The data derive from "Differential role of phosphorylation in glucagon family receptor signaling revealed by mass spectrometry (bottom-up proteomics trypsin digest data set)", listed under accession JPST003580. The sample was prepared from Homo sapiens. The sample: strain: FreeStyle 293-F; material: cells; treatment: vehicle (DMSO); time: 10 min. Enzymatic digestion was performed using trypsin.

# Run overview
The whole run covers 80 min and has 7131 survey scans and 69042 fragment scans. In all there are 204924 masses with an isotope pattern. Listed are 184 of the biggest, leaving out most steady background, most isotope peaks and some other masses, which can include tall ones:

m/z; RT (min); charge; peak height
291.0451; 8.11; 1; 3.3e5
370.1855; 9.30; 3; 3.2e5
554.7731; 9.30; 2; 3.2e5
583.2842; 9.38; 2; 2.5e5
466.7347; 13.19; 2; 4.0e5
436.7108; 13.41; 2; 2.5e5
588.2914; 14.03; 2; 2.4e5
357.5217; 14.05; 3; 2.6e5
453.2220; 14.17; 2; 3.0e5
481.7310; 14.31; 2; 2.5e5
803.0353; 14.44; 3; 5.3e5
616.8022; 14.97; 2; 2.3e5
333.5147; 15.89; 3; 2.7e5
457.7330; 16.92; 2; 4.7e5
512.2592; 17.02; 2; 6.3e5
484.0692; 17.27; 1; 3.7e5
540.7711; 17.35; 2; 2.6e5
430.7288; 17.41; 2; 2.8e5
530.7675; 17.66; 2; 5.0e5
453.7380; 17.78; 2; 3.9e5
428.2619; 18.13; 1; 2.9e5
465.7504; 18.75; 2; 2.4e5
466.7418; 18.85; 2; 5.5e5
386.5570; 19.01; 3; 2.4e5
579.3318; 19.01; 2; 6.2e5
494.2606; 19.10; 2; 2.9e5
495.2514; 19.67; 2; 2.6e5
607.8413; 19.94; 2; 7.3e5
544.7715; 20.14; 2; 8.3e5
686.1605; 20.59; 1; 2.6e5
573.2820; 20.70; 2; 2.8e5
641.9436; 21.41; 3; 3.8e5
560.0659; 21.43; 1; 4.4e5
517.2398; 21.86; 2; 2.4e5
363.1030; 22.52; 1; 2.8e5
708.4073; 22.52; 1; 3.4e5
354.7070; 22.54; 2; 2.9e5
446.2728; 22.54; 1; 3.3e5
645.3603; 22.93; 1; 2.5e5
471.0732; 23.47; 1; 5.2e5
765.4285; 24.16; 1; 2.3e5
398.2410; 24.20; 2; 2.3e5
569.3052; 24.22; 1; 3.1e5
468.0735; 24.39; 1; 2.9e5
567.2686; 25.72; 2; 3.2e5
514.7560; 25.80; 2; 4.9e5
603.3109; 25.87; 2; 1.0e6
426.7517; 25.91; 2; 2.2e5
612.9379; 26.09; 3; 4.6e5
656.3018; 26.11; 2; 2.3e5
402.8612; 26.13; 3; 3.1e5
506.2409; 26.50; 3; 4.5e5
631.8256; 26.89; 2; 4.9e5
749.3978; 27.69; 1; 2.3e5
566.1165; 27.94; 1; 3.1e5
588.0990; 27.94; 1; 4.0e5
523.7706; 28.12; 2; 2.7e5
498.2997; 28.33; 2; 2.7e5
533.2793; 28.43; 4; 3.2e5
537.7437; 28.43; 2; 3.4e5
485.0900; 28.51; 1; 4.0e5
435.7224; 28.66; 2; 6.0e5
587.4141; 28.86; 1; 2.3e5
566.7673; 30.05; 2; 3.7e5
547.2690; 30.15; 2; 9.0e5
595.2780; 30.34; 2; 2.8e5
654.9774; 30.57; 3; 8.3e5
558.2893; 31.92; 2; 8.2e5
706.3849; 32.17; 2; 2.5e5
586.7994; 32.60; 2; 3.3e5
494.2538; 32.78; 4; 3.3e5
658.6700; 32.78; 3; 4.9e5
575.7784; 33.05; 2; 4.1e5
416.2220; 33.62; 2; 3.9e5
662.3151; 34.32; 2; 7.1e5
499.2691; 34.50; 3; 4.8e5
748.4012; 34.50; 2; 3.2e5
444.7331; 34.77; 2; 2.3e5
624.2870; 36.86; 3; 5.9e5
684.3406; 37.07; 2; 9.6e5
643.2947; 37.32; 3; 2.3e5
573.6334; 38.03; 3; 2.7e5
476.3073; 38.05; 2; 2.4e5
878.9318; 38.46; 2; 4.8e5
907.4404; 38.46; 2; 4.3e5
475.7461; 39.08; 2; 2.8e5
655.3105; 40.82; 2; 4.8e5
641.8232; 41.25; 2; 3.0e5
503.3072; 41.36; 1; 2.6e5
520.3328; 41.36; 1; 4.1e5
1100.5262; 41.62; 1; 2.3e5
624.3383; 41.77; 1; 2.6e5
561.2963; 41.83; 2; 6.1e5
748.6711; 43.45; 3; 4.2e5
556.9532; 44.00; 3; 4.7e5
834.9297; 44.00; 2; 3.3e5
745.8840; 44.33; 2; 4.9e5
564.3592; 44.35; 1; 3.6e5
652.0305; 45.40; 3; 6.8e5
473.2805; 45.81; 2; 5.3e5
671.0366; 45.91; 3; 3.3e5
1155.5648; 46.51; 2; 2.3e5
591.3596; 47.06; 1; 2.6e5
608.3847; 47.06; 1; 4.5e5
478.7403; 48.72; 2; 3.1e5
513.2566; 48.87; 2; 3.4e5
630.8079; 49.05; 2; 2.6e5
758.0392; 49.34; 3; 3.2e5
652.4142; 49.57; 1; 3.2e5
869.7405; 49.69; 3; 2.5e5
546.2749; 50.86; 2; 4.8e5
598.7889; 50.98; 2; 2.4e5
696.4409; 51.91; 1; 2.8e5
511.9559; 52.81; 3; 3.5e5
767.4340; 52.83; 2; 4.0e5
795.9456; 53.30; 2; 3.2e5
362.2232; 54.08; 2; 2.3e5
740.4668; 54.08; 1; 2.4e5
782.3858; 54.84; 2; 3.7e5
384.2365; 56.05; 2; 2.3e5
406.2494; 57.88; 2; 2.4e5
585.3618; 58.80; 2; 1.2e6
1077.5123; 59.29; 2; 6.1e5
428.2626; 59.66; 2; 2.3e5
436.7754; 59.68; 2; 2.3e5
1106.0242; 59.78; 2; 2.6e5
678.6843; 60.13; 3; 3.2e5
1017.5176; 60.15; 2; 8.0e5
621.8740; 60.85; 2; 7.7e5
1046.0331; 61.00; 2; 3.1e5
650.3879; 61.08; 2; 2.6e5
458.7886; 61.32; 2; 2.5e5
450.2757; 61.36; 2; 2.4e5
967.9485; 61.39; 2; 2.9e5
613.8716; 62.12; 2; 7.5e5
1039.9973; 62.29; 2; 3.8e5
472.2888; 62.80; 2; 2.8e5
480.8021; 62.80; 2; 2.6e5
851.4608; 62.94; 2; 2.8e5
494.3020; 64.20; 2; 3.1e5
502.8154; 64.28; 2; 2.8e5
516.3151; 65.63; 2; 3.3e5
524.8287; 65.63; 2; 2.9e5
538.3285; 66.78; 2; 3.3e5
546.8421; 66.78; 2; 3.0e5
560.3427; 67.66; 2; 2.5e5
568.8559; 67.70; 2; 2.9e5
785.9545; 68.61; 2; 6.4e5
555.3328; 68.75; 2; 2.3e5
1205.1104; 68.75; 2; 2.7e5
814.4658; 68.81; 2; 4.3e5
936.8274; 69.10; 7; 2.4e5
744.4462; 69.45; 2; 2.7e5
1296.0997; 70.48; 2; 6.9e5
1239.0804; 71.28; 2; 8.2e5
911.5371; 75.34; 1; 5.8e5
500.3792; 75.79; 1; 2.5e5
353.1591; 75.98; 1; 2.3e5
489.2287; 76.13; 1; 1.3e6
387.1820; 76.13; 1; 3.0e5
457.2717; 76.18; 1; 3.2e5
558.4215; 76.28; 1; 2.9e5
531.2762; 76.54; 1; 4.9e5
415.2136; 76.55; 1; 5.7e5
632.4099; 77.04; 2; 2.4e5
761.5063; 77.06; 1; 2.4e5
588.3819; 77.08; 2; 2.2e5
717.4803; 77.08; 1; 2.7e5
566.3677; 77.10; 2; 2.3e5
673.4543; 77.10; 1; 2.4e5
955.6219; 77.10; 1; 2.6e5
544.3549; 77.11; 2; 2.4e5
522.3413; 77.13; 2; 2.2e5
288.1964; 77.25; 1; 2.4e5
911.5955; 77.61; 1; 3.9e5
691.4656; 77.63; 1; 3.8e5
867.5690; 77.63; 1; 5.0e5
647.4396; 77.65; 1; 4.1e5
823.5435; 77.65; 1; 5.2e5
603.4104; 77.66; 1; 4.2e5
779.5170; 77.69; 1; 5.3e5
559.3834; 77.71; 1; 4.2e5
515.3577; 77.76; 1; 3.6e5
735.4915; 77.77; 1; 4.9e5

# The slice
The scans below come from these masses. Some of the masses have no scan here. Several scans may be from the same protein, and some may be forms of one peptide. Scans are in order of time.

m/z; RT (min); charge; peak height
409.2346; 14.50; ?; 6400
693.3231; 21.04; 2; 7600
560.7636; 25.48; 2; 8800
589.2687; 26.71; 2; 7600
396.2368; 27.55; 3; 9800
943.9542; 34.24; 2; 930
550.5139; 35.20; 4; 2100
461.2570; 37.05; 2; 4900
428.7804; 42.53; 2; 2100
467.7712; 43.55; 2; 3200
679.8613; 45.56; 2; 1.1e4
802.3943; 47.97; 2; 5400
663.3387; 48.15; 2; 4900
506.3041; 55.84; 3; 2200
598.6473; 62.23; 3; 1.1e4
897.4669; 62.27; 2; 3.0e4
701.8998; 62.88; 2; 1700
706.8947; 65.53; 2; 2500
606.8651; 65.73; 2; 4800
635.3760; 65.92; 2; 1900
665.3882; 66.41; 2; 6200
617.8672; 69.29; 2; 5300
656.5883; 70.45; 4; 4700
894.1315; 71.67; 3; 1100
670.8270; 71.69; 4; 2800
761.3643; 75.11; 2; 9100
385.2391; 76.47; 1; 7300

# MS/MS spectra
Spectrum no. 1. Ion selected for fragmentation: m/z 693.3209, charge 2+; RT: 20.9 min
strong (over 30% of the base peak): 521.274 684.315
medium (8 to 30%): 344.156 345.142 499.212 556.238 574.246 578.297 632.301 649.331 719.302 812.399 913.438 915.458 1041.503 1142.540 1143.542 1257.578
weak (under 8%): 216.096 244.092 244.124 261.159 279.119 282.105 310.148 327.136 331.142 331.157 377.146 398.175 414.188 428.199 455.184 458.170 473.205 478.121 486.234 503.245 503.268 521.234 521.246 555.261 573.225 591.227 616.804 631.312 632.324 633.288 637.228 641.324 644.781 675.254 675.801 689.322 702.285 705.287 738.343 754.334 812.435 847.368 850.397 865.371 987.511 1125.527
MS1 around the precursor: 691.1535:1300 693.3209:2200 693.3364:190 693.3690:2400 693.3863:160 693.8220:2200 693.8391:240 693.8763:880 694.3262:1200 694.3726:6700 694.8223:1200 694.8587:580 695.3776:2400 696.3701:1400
Peak annotations: 261.159 = y2, 521.274 = y4, 649.331 = y5, 812.399 = y6, 913.438 = y7, 1041.503 = y8, 521.246 = y8^2, 1142.540 = y9, 1257.578 = y10, 244.092 = b2, 345.142 = b3, 473.205 = b4, 574.246 = b5, 865.371 = b7, 632.301 = y5-NH3, 1125.527 = y9-NH3, 327.136 = b3-H2O, 455.184 = b4-H2O, 556.238 = b5-H2O, 719.302 = b6-H2O, 847.368 = b7-H2O, 216.096 = a2, 684.315 = precursor-H2O^2, 521.234 = internal-QTYQ
Leading candidate: [Carbamidomethyl]-ADTQTYQPYNK
Estimated probability: 90%

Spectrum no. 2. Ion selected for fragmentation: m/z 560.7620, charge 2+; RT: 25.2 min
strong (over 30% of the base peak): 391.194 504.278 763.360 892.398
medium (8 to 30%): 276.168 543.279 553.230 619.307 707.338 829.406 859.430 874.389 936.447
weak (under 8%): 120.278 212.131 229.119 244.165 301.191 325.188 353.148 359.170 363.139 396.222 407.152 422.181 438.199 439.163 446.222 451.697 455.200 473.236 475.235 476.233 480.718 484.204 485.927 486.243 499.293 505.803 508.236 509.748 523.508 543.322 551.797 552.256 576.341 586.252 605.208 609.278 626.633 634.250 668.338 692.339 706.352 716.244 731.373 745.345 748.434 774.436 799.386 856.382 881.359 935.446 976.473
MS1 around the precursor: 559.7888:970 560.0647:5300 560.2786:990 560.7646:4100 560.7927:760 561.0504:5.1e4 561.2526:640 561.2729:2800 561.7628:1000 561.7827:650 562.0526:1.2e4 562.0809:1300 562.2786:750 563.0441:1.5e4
Peak annotations: 276.168 = y2, 391.194 = y3, 504.278 = y4, 619.307 = y5, 763.360 = y7, 892.398 = y8, 229.119 = b2, 745.345 = y7-H2O, 874.389 = y8-H2O, 484.204 = b5-H2O
Leading candidate: DLEGSDIDTR
Estimated probability: 99%

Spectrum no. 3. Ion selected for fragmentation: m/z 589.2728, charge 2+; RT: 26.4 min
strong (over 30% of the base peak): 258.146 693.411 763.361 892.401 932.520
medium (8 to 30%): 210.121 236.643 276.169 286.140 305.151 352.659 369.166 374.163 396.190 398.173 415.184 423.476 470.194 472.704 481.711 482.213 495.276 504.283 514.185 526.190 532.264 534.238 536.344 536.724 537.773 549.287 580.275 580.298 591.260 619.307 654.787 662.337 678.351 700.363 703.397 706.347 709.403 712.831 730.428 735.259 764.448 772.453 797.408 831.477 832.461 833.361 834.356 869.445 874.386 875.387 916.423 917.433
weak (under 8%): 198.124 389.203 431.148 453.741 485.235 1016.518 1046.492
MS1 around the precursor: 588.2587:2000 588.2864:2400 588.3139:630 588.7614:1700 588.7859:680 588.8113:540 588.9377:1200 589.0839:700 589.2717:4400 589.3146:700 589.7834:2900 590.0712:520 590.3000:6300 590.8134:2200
Compared with scan 2, this peptide measures about 57.02 Da heavier. Recurring here: that scan's y2, y4, y5, y7 and y8. Moved by the same mass: that scan's b2 to 286.140.
Peak annotations: 276.169 = y2, 504.283 = y4, 619.307 = y5, 706.347 = y6, 763.361 = y7, 892.401 = y8, 286.140 = b2, 415.184 = b3, 374.163 = y3-NH3, 874.386 = y8-H2O, 875.387 = y8-NH3, 258.146 = a2, 580.275 = precursor-H2O^2
Leading candidate: [Carbamidomethyl]-DLEGSDIDTR
Estimated probability: 65%
Alternatives: D[Carbamidomethyl]LEGSDIDTR (prob. 5%); anything else (prob. 30%)

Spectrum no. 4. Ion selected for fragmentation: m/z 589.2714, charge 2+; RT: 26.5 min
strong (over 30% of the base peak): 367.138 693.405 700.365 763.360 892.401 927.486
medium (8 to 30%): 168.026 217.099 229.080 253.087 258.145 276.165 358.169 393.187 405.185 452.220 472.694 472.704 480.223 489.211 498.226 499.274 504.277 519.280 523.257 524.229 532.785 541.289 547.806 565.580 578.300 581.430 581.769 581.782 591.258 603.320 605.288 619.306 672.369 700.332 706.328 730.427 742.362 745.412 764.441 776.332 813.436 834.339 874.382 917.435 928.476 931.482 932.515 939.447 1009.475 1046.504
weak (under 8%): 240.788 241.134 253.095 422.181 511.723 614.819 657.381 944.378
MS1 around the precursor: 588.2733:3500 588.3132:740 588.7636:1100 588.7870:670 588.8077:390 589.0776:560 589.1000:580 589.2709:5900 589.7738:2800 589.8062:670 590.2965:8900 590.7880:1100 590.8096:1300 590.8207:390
Against scan 2, the neutral mass is about 57.02 Da heavier. The peaks in common include scan 2's y2, y4, y5, y7 and y8.
Peak annotations: 276.165 = y2, 504.277 = y4, 619.306 = y5, 706.328 = y6, 763.360 = y7, 892.401 = y8, 874.382 = y8-H2O, 258.145 = a2
Leading candidate: [Carbamidomethyl]-DLEGSDIDTR
Estimated probability: 65%
Alternatives: D[Carbamidomethyl]LEGSDIDTR (prob. 5%); anything else (prob. 30%)

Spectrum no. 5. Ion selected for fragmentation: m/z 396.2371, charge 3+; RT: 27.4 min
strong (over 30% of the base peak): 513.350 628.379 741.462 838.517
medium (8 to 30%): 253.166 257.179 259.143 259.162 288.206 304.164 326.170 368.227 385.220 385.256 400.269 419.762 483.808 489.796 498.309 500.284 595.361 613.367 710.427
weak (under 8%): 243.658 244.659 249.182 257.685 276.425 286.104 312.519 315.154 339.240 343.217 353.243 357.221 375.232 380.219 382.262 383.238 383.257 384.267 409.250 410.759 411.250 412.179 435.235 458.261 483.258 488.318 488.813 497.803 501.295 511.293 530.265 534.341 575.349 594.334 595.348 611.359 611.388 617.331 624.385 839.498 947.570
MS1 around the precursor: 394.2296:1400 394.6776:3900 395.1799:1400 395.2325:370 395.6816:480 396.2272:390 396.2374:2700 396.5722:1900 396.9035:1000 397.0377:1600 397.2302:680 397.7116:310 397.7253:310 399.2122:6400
Peak annotations: 400.269 = y3, 513.350 = y4, 257.179 = y4^2, 628.379 = y5, 741.462 = y6, 838.517 = y7, 419.762 = y7^2, 483.808 = y8^2, 383.238 = y3-NH3, 611.359 = y5-NH3, 410.759 = y7-H2O^2, 411.250 = y7-NH3^2, 385.220 = b6-H2O^2, 326.170 = internal-PLD, 339.240 = internal-KPL, 595.361 = internal-PLDLR
Leading candidate: [Carbamidomethyl]-YKPLDLRPK
Estimated probability: 75%
Alternatives: anything else (prob. 25%)

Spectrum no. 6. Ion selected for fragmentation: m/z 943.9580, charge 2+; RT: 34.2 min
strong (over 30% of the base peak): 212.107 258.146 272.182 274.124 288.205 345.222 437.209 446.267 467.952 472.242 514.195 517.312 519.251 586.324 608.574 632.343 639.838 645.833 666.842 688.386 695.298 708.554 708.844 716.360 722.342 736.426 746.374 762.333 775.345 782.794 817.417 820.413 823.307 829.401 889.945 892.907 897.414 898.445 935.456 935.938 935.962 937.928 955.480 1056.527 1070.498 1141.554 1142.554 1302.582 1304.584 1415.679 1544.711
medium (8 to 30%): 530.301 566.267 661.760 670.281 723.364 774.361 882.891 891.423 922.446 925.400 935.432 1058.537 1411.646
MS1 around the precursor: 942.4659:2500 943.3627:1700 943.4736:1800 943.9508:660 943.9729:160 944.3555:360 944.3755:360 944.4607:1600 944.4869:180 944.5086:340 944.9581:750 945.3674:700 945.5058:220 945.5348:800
Peak annotations: 288.205 = y2, 446.267 = y4, 517.312 = y5, 632.343 = y6, 746.374 = y7, 817.417 = y8, 1142.554 = y11, 1302.582 = y12, 1415.679 = y13, 1544.711 = y14, 829.401 = y15^2, 472.242 = b4, 1070.498 = b9, 519.251 = y10-H2O^2, 820.413 = y15-H2O^2, 212.107 = b2-H2O, 935.432 = precursor-NH3^2, 935.938 = precursor-NH3^2 isotope
Leading candidate: [Carbamidomethyl]-ATIELC[Carbamidomethyl]STHANDASALR
Estimated probability: 75%
Alternatives: anything else (prob. 25%)

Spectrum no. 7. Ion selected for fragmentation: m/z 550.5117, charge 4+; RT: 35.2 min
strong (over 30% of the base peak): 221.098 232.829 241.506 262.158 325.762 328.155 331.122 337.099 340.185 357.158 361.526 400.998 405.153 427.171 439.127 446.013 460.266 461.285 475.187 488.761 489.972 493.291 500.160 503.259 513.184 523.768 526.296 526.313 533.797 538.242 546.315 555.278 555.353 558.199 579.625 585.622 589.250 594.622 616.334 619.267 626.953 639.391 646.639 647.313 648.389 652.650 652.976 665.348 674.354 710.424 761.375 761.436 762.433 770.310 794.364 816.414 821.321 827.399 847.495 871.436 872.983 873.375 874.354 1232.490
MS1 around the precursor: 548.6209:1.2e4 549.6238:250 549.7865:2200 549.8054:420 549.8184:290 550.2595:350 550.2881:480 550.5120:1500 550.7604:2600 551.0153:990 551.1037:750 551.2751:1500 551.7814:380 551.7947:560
Peak annotations: 526.313 = y4, 639.391 = y5, 710.424 = y6, 847.495 = y7, 652.650 = y16^3
Leading candidate: SGVSDHW[Dioxidation]ALDDHHALHLTR
Estimated probability: 35%
Alternatives: anything else (prob. 65%)

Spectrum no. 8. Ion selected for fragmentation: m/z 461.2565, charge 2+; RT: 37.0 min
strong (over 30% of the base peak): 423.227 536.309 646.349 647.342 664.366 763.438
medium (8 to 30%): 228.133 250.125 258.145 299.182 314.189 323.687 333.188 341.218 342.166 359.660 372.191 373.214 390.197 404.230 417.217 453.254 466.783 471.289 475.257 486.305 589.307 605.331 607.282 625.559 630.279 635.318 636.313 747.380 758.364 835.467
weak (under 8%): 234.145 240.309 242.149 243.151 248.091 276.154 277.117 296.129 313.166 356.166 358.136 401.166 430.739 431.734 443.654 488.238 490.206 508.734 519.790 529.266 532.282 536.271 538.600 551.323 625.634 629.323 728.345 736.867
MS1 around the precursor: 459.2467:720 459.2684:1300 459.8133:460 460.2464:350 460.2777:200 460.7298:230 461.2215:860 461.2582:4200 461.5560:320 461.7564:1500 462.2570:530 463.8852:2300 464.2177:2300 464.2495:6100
Peak annotations: 276.154 = y2, 423.227 = y3, 536.309 = y4, 664.366 = y5, 763.438 = y6, 258.145 = b3, 646.349 = b6, 647.342 = y5-NH3, 323.687 = y5-H2O^2, 373.214 = y6-H2O^2, 629.323 = b6-NH3, 758.364 = b7-NH3, 228.133 = internal-VQ, 242.149 = internal-QL, 277.117 = internal-FE, 341.218 = internal-VQL
Leading candidate: SAVQLFEK
Estimated probability: 98%

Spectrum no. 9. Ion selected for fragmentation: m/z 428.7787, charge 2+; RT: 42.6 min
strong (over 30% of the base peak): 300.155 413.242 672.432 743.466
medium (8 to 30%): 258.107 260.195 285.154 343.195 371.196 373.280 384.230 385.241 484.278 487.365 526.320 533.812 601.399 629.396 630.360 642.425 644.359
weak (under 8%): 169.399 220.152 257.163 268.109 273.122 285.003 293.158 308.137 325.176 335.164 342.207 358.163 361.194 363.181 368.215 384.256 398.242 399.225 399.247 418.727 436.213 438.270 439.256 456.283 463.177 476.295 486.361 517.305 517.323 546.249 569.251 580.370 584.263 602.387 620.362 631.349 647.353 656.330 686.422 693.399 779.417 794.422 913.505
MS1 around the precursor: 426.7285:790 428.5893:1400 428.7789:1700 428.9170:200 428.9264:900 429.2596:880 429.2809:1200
Peak annotations: 260.195 = y2, 373.280 = y3, 486.361 = y4, 601.399 = y5, 672.432 = y6, 743.466 = y7, 371.196 = b4, 484.278 = b5, 343.195 = a4, 456.283 = a5, 258.107 = internal-AAD, 300.155 = internal-ADI, 413.242 = internal-ADIL
Leading candidate: IAADILIK
Estimated probability: 99%

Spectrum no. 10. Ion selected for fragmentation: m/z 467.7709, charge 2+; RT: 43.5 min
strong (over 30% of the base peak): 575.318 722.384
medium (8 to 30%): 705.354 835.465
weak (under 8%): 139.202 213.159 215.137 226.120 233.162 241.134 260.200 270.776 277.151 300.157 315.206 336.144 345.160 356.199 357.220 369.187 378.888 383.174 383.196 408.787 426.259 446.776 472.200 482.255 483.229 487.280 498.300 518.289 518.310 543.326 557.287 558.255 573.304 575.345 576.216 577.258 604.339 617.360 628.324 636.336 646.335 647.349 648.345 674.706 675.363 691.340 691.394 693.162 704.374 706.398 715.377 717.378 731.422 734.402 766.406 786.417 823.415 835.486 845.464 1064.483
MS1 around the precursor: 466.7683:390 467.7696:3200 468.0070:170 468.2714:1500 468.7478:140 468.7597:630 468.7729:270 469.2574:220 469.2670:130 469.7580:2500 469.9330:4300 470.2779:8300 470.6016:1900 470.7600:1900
Peak annotations: no assignments
Leading candidate: unidentified

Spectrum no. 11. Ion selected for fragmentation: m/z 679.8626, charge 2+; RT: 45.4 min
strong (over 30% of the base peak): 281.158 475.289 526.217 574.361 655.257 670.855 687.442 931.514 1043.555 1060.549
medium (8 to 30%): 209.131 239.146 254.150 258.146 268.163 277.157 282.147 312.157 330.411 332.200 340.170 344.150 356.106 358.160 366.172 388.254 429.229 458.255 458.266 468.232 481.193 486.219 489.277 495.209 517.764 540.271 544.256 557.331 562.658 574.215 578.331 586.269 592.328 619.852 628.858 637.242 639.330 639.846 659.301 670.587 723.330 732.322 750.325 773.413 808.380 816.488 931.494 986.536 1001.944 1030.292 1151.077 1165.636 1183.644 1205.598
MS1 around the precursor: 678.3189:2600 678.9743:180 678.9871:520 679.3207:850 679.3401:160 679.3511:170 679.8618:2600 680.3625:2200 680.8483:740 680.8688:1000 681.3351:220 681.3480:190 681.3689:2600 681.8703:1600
Peak annotations: 388.254 = y3, 475.289 = y4, 574.361 = y5, 687.442 = y6, 816.488 = y7, 931.514 = y8, 1060.549 = y9, 258.146 = y2-NH3, 458.266 = y4-NH3, 557.331 = y5-NH3, 281.158 = b2-H2O, 282.147 = b2-NH3, 526.217 = b4-NH3, 655.257 = b5-NH3, 670.855 = precursor-H2O^2, 358.160 = internal-LED
Leading candidate: [Carbamidomethyl]-QLEDELVSLQK
Estimated probability: 35%
Alternatives: anything else (prob. 65%)

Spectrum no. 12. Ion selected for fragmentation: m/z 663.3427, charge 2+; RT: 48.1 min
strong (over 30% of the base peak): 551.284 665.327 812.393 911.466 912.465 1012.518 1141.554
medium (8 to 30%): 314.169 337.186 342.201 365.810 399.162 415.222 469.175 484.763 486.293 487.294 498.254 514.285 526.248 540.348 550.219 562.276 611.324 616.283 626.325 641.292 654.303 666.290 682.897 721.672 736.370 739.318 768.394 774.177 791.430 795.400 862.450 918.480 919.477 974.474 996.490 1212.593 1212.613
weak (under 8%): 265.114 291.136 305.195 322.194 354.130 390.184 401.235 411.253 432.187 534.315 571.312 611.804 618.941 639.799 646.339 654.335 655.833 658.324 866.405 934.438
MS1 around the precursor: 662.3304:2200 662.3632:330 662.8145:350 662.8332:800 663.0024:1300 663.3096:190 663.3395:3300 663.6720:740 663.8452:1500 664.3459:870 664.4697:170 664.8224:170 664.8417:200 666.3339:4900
Peak annotations: 551.284 = y4, 665.327 = y5, 812.393 = y6, 911.466 = y7, 1012.518 = y8, 1141.554 = y9, 1212.593 = y10, 314.169 = b3, 415.222 = b4, 514.285 = b5, 498.254 = y8-NH3^2, 562.276 = y9-H2O^2, 486.293 = a5, 654.335 = precursor-H2O^2, 912.465 = y7 isotope
Leading candidate: LAETVFNFQEK
Estimated probability: 99%

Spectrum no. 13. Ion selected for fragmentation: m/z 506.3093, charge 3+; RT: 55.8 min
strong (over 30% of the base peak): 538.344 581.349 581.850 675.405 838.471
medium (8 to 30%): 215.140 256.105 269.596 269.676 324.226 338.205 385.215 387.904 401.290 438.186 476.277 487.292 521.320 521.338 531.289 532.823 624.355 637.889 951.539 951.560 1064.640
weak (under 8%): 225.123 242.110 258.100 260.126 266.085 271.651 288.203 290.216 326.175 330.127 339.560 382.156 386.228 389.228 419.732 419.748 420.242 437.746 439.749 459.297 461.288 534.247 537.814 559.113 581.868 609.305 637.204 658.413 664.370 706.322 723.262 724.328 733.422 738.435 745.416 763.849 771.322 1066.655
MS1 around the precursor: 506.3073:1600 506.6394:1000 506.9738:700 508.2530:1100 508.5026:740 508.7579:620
Peak annotations: 288.203 = y2, 401.290 = y3, 538.344 = y4, 269.676 = y4^2, 675.405 = y5, 338.205 = y5^2, 838.471 = y6, 419.732 = y6^2, 951.560 = y7, 476.277 = y7^2, 1064.640 = y8, 532.823 = y8^2, 581.349 = y9^2, 387.904 = y9^3, 637.889 = y10^2, 521.320 = y4-NH3, 225.123 = b2-H2O, 215.140 = a2, 324.226 = internal-LLP, 438.186 = internal-YHH, 487.292 = internal-PLIY, 581.850 = y9^2 isotope
Leading candidate: ELLPLIYHHLLR
Estimated probability: 99%

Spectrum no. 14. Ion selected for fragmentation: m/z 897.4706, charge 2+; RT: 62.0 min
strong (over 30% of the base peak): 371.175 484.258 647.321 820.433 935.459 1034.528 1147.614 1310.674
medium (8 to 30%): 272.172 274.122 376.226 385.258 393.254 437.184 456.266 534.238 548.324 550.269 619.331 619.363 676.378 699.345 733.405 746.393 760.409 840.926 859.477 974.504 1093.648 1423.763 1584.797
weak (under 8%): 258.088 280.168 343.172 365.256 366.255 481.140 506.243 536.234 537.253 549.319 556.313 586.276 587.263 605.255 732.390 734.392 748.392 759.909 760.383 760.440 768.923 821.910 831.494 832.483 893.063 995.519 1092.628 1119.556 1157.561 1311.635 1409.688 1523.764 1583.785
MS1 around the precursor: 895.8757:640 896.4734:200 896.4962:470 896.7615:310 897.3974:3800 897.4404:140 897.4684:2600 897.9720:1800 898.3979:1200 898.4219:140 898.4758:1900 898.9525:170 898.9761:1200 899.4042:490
Peak annotations: 272.172 = y2, 385.258 = y3, 548.324 = y4, 619.363 = y5, 676.378 = y6, 733.405 = y7, 820.433 = y8, 935.459 = y9, 1034.528 = y10, 1147.614 = y11, 1310.674 = y12, 1423.763 = y13, 1583.785 = y14, 840.926 = y15^2, 371.175 = b3, 484.258 = b4, 647.321 = b5, 760.409 = b6, 859.477 = b7, 974.504 = b8, 1409.688 = b13, 1157.561 = b11-H2O, 456.266 = a4, 619.331 = a5, 274.122 = internal-C[Carbamidomethyl]I, 376.226 = internal-YLV, 437.184 = internal-C[Carbamidomethyl]IY, 534.238 = internal-PC[Carbamidomethyl]IY, 550.269 = internal-C[Carbamidomethyl]IYL, 746.393 = internal-PC[Carbamidomethyl]IYLV, 1584.797 = y14 isotope
Leading candidate: LPC[Carbamidomethyl]IYLVDSGGAYLPR
Estimated probability: 99%

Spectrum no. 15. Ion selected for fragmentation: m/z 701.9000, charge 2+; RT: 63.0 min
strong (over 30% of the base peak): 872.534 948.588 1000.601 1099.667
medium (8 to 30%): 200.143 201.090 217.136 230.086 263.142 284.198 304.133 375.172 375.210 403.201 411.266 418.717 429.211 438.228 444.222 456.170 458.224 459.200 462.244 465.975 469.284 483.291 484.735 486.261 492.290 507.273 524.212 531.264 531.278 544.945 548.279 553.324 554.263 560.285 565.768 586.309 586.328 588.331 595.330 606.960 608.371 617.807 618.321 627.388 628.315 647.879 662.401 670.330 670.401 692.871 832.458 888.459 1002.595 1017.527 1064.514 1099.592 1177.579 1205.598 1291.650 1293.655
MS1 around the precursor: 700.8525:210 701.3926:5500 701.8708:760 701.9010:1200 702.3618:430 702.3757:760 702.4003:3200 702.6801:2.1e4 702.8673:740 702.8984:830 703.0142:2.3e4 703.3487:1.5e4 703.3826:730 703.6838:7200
Peak annotations: 662.401 = y5, 872.534 = y7, 1000.601 = y8, 1099.667 = y9, 304.133 = b2, 403.201 = b3, 531.264 = b4, 628.315 = b5, 492.290 = y8-NH3^2, 375.210 = a3, 375.172 = internal-M[Oxidation]VQ
Leading candidate: [Carbamidomethyl]-VM[Oxidation]VQPINLIFR
Estimated probability: 85%
Alternatives: anything else (prob. 15%)

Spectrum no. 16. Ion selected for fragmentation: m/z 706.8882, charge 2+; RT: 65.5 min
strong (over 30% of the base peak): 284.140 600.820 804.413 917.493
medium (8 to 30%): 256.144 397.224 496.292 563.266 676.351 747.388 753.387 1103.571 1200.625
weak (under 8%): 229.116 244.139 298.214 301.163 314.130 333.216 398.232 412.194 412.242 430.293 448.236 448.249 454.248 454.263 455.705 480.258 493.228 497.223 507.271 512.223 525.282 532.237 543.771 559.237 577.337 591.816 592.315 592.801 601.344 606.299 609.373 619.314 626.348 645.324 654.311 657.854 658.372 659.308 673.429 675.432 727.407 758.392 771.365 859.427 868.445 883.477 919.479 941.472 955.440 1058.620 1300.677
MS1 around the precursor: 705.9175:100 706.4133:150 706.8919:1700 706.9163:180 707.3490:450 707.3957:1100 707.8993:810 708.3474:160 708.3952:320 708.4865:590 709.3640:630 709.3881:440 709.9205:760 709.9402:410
Peak annotations: 333.216 = y3, 448.236 = y4, 563.266 = y5, 676.351 = y6, 747.388 = y7, 804.413 = y8, 917.493 = y9, 1103.571 = y10, 1200.625 = y11, 600.820 = y11^2, 496.292 = b4, 609.373 = b5, 543.771 = y10-NH3^2, 591.816 = y11-H2O^2, 229.116 = internal-ID, 256.144 = internal-PW-CO, 284.140 = internal-PW, 397.224 = internal-LPW, 454.248 = internal-PWLG, 525.282 = internal-PWLGA, 592.315 = y11-H2O^2 isotope
Leading candidate: VLPWLGAIDDSVK
Estimated probability: 90%

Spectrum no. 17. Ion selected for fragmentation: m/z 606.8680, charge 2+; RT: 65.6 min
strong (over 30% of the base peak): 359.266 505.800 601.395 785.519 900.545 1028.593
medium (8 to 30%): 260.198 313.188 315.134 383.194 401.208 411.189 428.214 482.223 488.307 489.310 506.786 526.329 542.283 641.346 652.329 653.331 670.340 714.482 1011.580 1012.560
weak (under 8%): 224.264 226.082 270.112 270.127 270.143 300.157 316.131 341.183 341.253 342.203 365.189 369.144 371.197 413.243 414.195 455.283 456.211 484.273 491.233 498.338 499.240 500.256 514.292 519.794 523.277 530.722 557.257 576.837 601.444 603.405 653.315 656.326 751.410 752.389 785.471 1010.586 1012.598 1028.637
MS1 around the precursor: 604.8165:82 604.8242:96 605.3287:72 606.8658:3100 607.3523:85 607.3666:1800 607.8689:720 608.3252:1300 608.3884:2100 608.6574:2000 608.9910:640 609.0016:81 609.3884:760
Peak annotations: 260.198 = y2, 359.266 = y3, 488.307 = y4, 601.395 = y5, 714.482 = y6, 785.519 = y7, 900.545 = y8, 1028.593 = y9, 313.188 = b3, 428.214 = b4, 341.253 = y3-H2O, 1010.586 = y9-H2O, 1011.580 = y9-NH3, 505.800 = y9-H2O^2, 411.189 = b4-NH3, 482.223 = b5-NH3, 300.157 = internal-DAI, 315.134 = internal-QDA, 342.203 = internal-LEV, 413.243 = internal-DAIL
Leading candidate: AIQDAILEVLK
Estimated probability: 99%

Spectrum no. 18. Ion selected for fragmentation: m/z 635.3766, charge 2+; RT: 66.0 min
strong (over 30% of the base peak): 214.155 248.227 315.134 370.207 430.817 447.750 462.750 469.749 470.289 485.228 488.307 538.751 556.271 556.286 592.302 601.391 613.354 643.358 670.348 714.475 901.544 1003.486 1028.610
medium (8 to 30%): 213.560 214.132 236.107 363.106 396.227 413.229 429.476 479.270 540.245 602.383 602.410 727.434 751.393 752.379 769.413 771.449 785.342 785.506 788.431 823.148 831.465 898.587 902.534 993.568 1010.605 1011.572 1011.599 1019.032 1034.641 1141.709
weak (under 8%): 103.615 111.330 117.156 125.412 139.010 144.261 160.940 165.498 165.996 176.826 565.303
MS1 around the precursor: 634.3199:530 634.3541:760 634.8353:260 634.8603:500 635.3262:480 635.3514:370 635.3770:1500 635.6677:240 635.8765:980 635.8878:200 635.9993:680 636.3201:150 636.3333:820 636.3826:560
Against scan 17, this peptide measures about 57.02 Da heavier. Shared peaks include scan 17's y4, y5, y6 and y7. Shifted by that mass: that scan's b3 to 370.207, b4 to 485.228.
Peak annotations: 488.307 = y4, 601.391 = y5, 714.475 = y6, 785.506 = y7, 370.207 = b3, 485.228 = b4, 556.271 = b5, 470.289 = y4-H2O, 1011.572 = y9-NH3, 214.155 = a2
Leading candidate: [Carbamidomethyl]-AIQDAILEVLK
Estimated probability: 75%
Alternatives: anything else (prob. 25%)

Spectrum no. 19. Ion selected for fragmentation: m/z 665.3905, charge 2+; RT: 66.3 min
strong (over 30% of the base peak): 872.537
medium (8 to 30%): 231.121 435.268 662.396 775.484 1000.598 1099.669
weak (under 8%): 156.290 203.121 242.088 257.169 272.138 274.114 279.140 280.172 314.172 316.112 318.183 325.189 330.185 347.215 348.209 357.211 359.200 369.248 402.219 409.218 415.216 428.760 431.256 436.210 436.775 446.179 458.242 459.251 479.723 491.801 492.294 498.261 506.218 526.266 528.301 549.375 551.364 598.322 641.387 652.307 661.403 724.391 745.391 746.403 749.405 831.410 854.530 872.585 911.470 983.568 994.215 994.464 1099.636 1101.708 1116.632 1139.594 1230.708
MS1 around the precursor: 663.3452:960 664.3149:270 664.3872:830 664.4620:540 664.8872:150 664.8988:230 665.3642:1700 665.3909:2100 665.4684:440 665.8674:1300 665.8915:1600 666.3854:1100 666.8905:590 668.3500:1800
Relative to scan 15, this peptide measures about 73.02 Da lighter. Shared peaks include scan 15's y5, y7, y8 and y9. Shifted by that mass: scan 15's b3 to 330.185, b4 to 458.242.
Peak annotations: 435.268 = y3, 662.396 = y5, 775.484 = y6, 872.537 = y7, 436.775 = y7^2, 1000.598 = y8, 1099.669 = y9, 1230.708 = y10, 330.185 = b3, 458.242 = b4, 983.568 = y8-NH3, 492.294 = y8-NH3^2, 203.121 = a2, 325.189 = internal-VQP
Leading candidate: VMVQPINLIFR
Estimated probability: 99%

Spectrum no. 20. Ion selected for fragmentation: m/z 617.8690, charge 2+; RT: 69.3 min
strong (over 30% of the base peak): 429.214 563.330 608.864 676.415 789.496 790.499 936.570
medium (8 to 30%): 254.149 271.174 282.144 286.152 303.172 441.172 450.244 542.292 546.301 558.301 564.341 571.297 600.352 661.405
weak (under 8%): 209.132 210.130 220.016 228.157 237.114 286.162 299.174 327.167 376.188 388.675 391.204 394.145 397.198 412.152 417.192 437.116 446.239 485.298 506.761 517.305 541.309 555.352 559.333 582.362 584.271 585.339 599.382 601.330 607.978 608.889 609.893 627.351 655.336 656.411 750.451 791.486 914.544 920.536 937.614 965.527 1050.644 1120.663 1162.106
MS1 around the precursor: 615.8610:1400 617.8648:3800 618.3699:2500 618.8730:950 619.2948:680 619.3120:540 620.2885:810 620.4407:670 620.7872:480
Peak annotations: 303.172 = y2, 450.244 = y3, 563.330 = y4, 676.415 = y5, 789.496 = y6, 936.570 = y7, 299.174 = b2, 446.239 = b3, 559.333 = b4, 286.152 = y2-NH3, 546.301 = y4-NH3, 282.144 = b2-NH3, 429.214 = b3-NH3, 541.309 = b4-H2O, 542.292 = b4-NH3, 914.544 = b7-H2O, 271.174 = a2, 608.864 = precursor-H2O^2
Leading candidate: [Carbamidomethyl]-QIFILLFQR
Estimated probability: 40%
Alternatives: anything else (prob. 60%)

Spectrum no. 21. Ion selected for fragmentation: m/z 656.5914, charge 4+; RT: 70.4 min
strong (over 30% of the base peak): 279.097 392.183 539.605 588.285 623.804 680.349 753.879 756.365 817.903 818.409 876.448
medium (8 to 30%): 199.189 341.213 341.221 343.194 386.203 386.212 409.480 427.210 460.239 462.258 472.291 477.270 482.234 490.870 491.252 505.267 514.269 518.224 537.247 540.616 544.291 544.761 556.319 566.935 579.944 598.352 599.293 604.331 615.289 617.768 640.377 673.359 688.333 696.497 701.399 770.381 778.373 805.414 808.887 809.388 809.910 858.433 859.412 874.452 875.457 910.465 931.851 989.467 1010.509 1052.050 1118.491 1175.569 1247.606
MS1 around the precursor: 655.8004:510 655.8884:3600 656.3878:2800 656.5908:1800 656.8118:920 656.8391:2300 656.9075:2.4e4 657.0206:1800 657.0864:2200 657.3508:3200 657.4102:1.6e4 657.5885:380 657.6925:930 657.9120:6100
Peak annotations: 544.291 = y4, 989.467 = y7, 544.761 = y8^2, 1175.569 = y9, 588.285 = y9^2, 623.804 = y10^2, 680.349 = y11^2, 753.879 = y12^2, 817.903 = y13^2, 874.452 = y14^2, 1010.509 = y17^2, 279.097 = b2, 392.183 = b3, 505.267 = b4, 604.331 = b5, 805.414 = b7, 876.448 = b8, 615.289 = y10-NH3^2, 809.388 = y13-NH3^2, 673.359 = b6-H2O, 858.433 = b8-H2O, 859.412 = b8-NH3, 477.270 = a4, 386.203 = internal-SNAI, 818.409 = y13^2 isotope
Leading candidate: YDLLVSNAIQFLASVC[Carbamidomethyl]ERPHYK
Estimated probability: 99%

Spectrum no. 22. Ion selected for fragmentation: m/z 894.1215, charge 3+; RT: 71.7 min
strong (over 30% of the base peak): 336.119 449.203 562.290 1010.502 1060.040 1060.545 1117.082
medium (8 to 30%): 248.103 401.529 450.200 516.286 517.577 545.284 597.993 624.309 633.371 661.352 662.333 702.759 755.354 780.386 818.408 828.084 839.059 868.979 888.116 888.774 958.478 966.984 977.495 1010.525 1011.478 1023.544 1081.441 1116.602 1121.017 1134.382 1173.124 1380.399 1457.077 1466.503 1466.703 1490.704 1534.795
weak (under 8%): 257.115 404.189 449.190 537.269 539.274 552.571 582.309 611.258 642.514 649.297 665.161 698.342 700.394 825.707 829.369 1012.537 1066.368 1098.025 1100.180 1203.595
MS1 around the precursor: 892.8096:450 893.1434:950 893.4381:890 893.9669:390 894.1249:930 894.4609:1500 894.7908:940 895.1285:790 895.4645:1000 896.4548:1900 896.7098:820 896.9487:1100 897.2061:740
Peak annotations: 700.394 = y5, 966.984 = y16^2, 1010.502 = y17^2, 1060.040 = y18^2, 1116.602 = y19^2, 1173.124 = y20^2, 336.119 = b2, 449.203 = b3, 562.290 = b4, 661.352 = b5, 958.478 = y16-NH3^2, 1060.545 = b18-NH3^2, 888.116 = precursor-H2O^3
Leading candidate: [Carbamidomethyl]-YDLLVSNAIQFLASVC[Carbamidomethyl]ERPHYK
Estimated probability: 40%
Alternatives: anything else (prob. 60%)

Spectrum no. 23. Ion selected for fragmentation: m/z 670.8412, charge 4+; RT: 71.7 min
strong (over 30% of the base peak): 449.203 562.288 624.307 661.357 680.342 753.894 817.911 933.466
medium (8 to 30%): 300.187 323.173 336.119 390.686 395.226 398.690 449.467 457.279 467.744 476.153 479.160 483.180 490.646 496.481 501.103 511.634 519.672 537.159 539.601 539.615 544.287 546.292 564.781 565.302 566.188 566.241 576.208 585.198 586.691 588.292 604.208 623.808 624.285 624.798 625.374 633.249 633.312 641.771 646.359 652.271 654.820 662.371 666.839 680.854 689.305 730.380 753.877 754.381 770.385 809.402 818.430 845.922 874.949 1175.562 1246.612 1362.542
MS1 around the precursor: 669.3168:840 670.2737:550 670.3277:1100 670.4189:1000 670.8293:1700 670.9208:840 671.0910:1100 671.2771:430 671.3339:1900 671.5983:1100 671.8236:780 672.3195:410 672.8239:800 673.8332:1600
Compared with scan 21, the neutral mass is about 57.00 Da heavier. Shared peaks include that scan's y4, y9, y9^2, y10^2, y11^2, y12^2 and y13^2. Moved by the same mass: scan 21's b8 to 933.466.
Peak annotations: 544.287 = y4, 1175.562 = y9, 588.292 = y9^2, 1246.612 = y10, 623.808 = y10^2, 680.342 = y11^2, 753.877 = y12^2, 817.911 = y13^2, 336.119 = b2, 449.203 = b3, 562.288 = b4, 661.357 = b5, 933.466 = b8, 809.402 = y13-NH3^2, 730.380 = b6-H2O, 624.307 = y10^2 isotope, 754.381 = y12^2 isotope
Leading candidate: [Carbamidomethyl]-YDLLVSNAIQFLASVC[Carbamidomethyl]ERPHYK
Estimated probability: 75%
Alternatives: anything else (prob. 25%)

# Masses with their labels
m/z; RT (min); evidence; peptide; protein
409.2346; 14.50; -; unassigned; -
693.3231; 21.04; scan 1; [Carbamidomethyl]-ADTQTYQPYNK; ERH
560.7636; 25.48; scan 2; DLEGSDIDTR; CSE1L
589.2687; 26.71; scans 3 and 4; [Carbamidomethyl]-DLEGSDIDTR (uncertain); CSE1L, if the peptide is right
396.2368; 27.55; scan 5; [Carbamidomethyl]-YKPLDLRPK (uncertain); RPL35, if the peptide is right
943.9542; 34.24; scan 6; [Carbamidomethyl]-ATIELC[Carbamidomethyl]STHANDASALR (uncertain); CSE1L, if the peptide is right
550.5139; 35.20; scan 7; SGVSDHW[Dioxidation]ALDDHHALHLTR (only a guess); MCCC2, if the peptide is right
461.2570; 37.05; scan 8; SAVQLFEK; CEPT1
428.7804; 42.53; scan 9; IAADILIK; HEATR1
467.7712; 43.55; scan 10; unassigned; -
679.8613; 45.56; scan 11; [Carbamidomethyl]-QLEDELVSLQK (only a guess); TPM1, if the peptide is right
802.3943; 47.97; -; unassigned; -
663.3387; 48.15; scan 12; LAETVFNFQEK; DYNC1H1
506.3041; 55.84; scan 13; ELLPLIYHHLLR; TCOF1
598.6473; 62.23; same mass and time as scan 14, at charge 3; LPC[Carbamidomethyl]IYLVDSGGAYLPR; MCCC2
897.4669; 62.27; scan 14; LPC[Carbamidomethyl]IYLVDSGGAYLPR; MCCC2
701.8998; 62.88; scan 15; [Carbamidomethyl]-VM[Oxidation]VQPINLIFR; SNRPE
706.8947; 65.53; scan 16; VLPWLGAIDDSVK; BTAF1
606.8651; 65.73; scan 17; AIQDAILEVLK; DNAAF5
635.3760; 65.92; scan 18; [Carbamidomethyl]-AIQDAILEVLK (uncertain); DNAAF5, if the peptide is right
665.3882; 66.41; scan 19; VMVQPINLIFR; SNRPE
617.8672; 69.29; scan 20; [Carbamidomethyl]-QIFILLFQR (only a guess); CSE1L, if the peptide is right
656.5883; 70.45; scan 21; YDLLVSNAIQFLASVC[Carbamidomethyl]ERPHYK; CSE1L
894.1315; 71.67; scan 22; [Carbamidomethyl]-YDLLVSNAIQFLASVC[Carbamidomethyl]ERPHYK (only a guess); CSE1L, if the peptide is right
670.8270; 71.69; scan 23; [Carbamidomethyl]-YDLLVSNAIQFLASVC[Carbamidomethyl]ERPHYK (uncertain); CSE1L, if the peptide is right
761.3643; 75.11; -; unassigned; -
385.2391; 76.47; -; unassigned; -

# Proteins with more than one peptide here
- Scans 2 and 21: 2 peptides of Exportin-2 (CSE1L, P55060). These scans cover residues 310-331 and 373-382 of its 971 residues. Scans 3, 4, 6, 20, 22 and 23 may belong here too.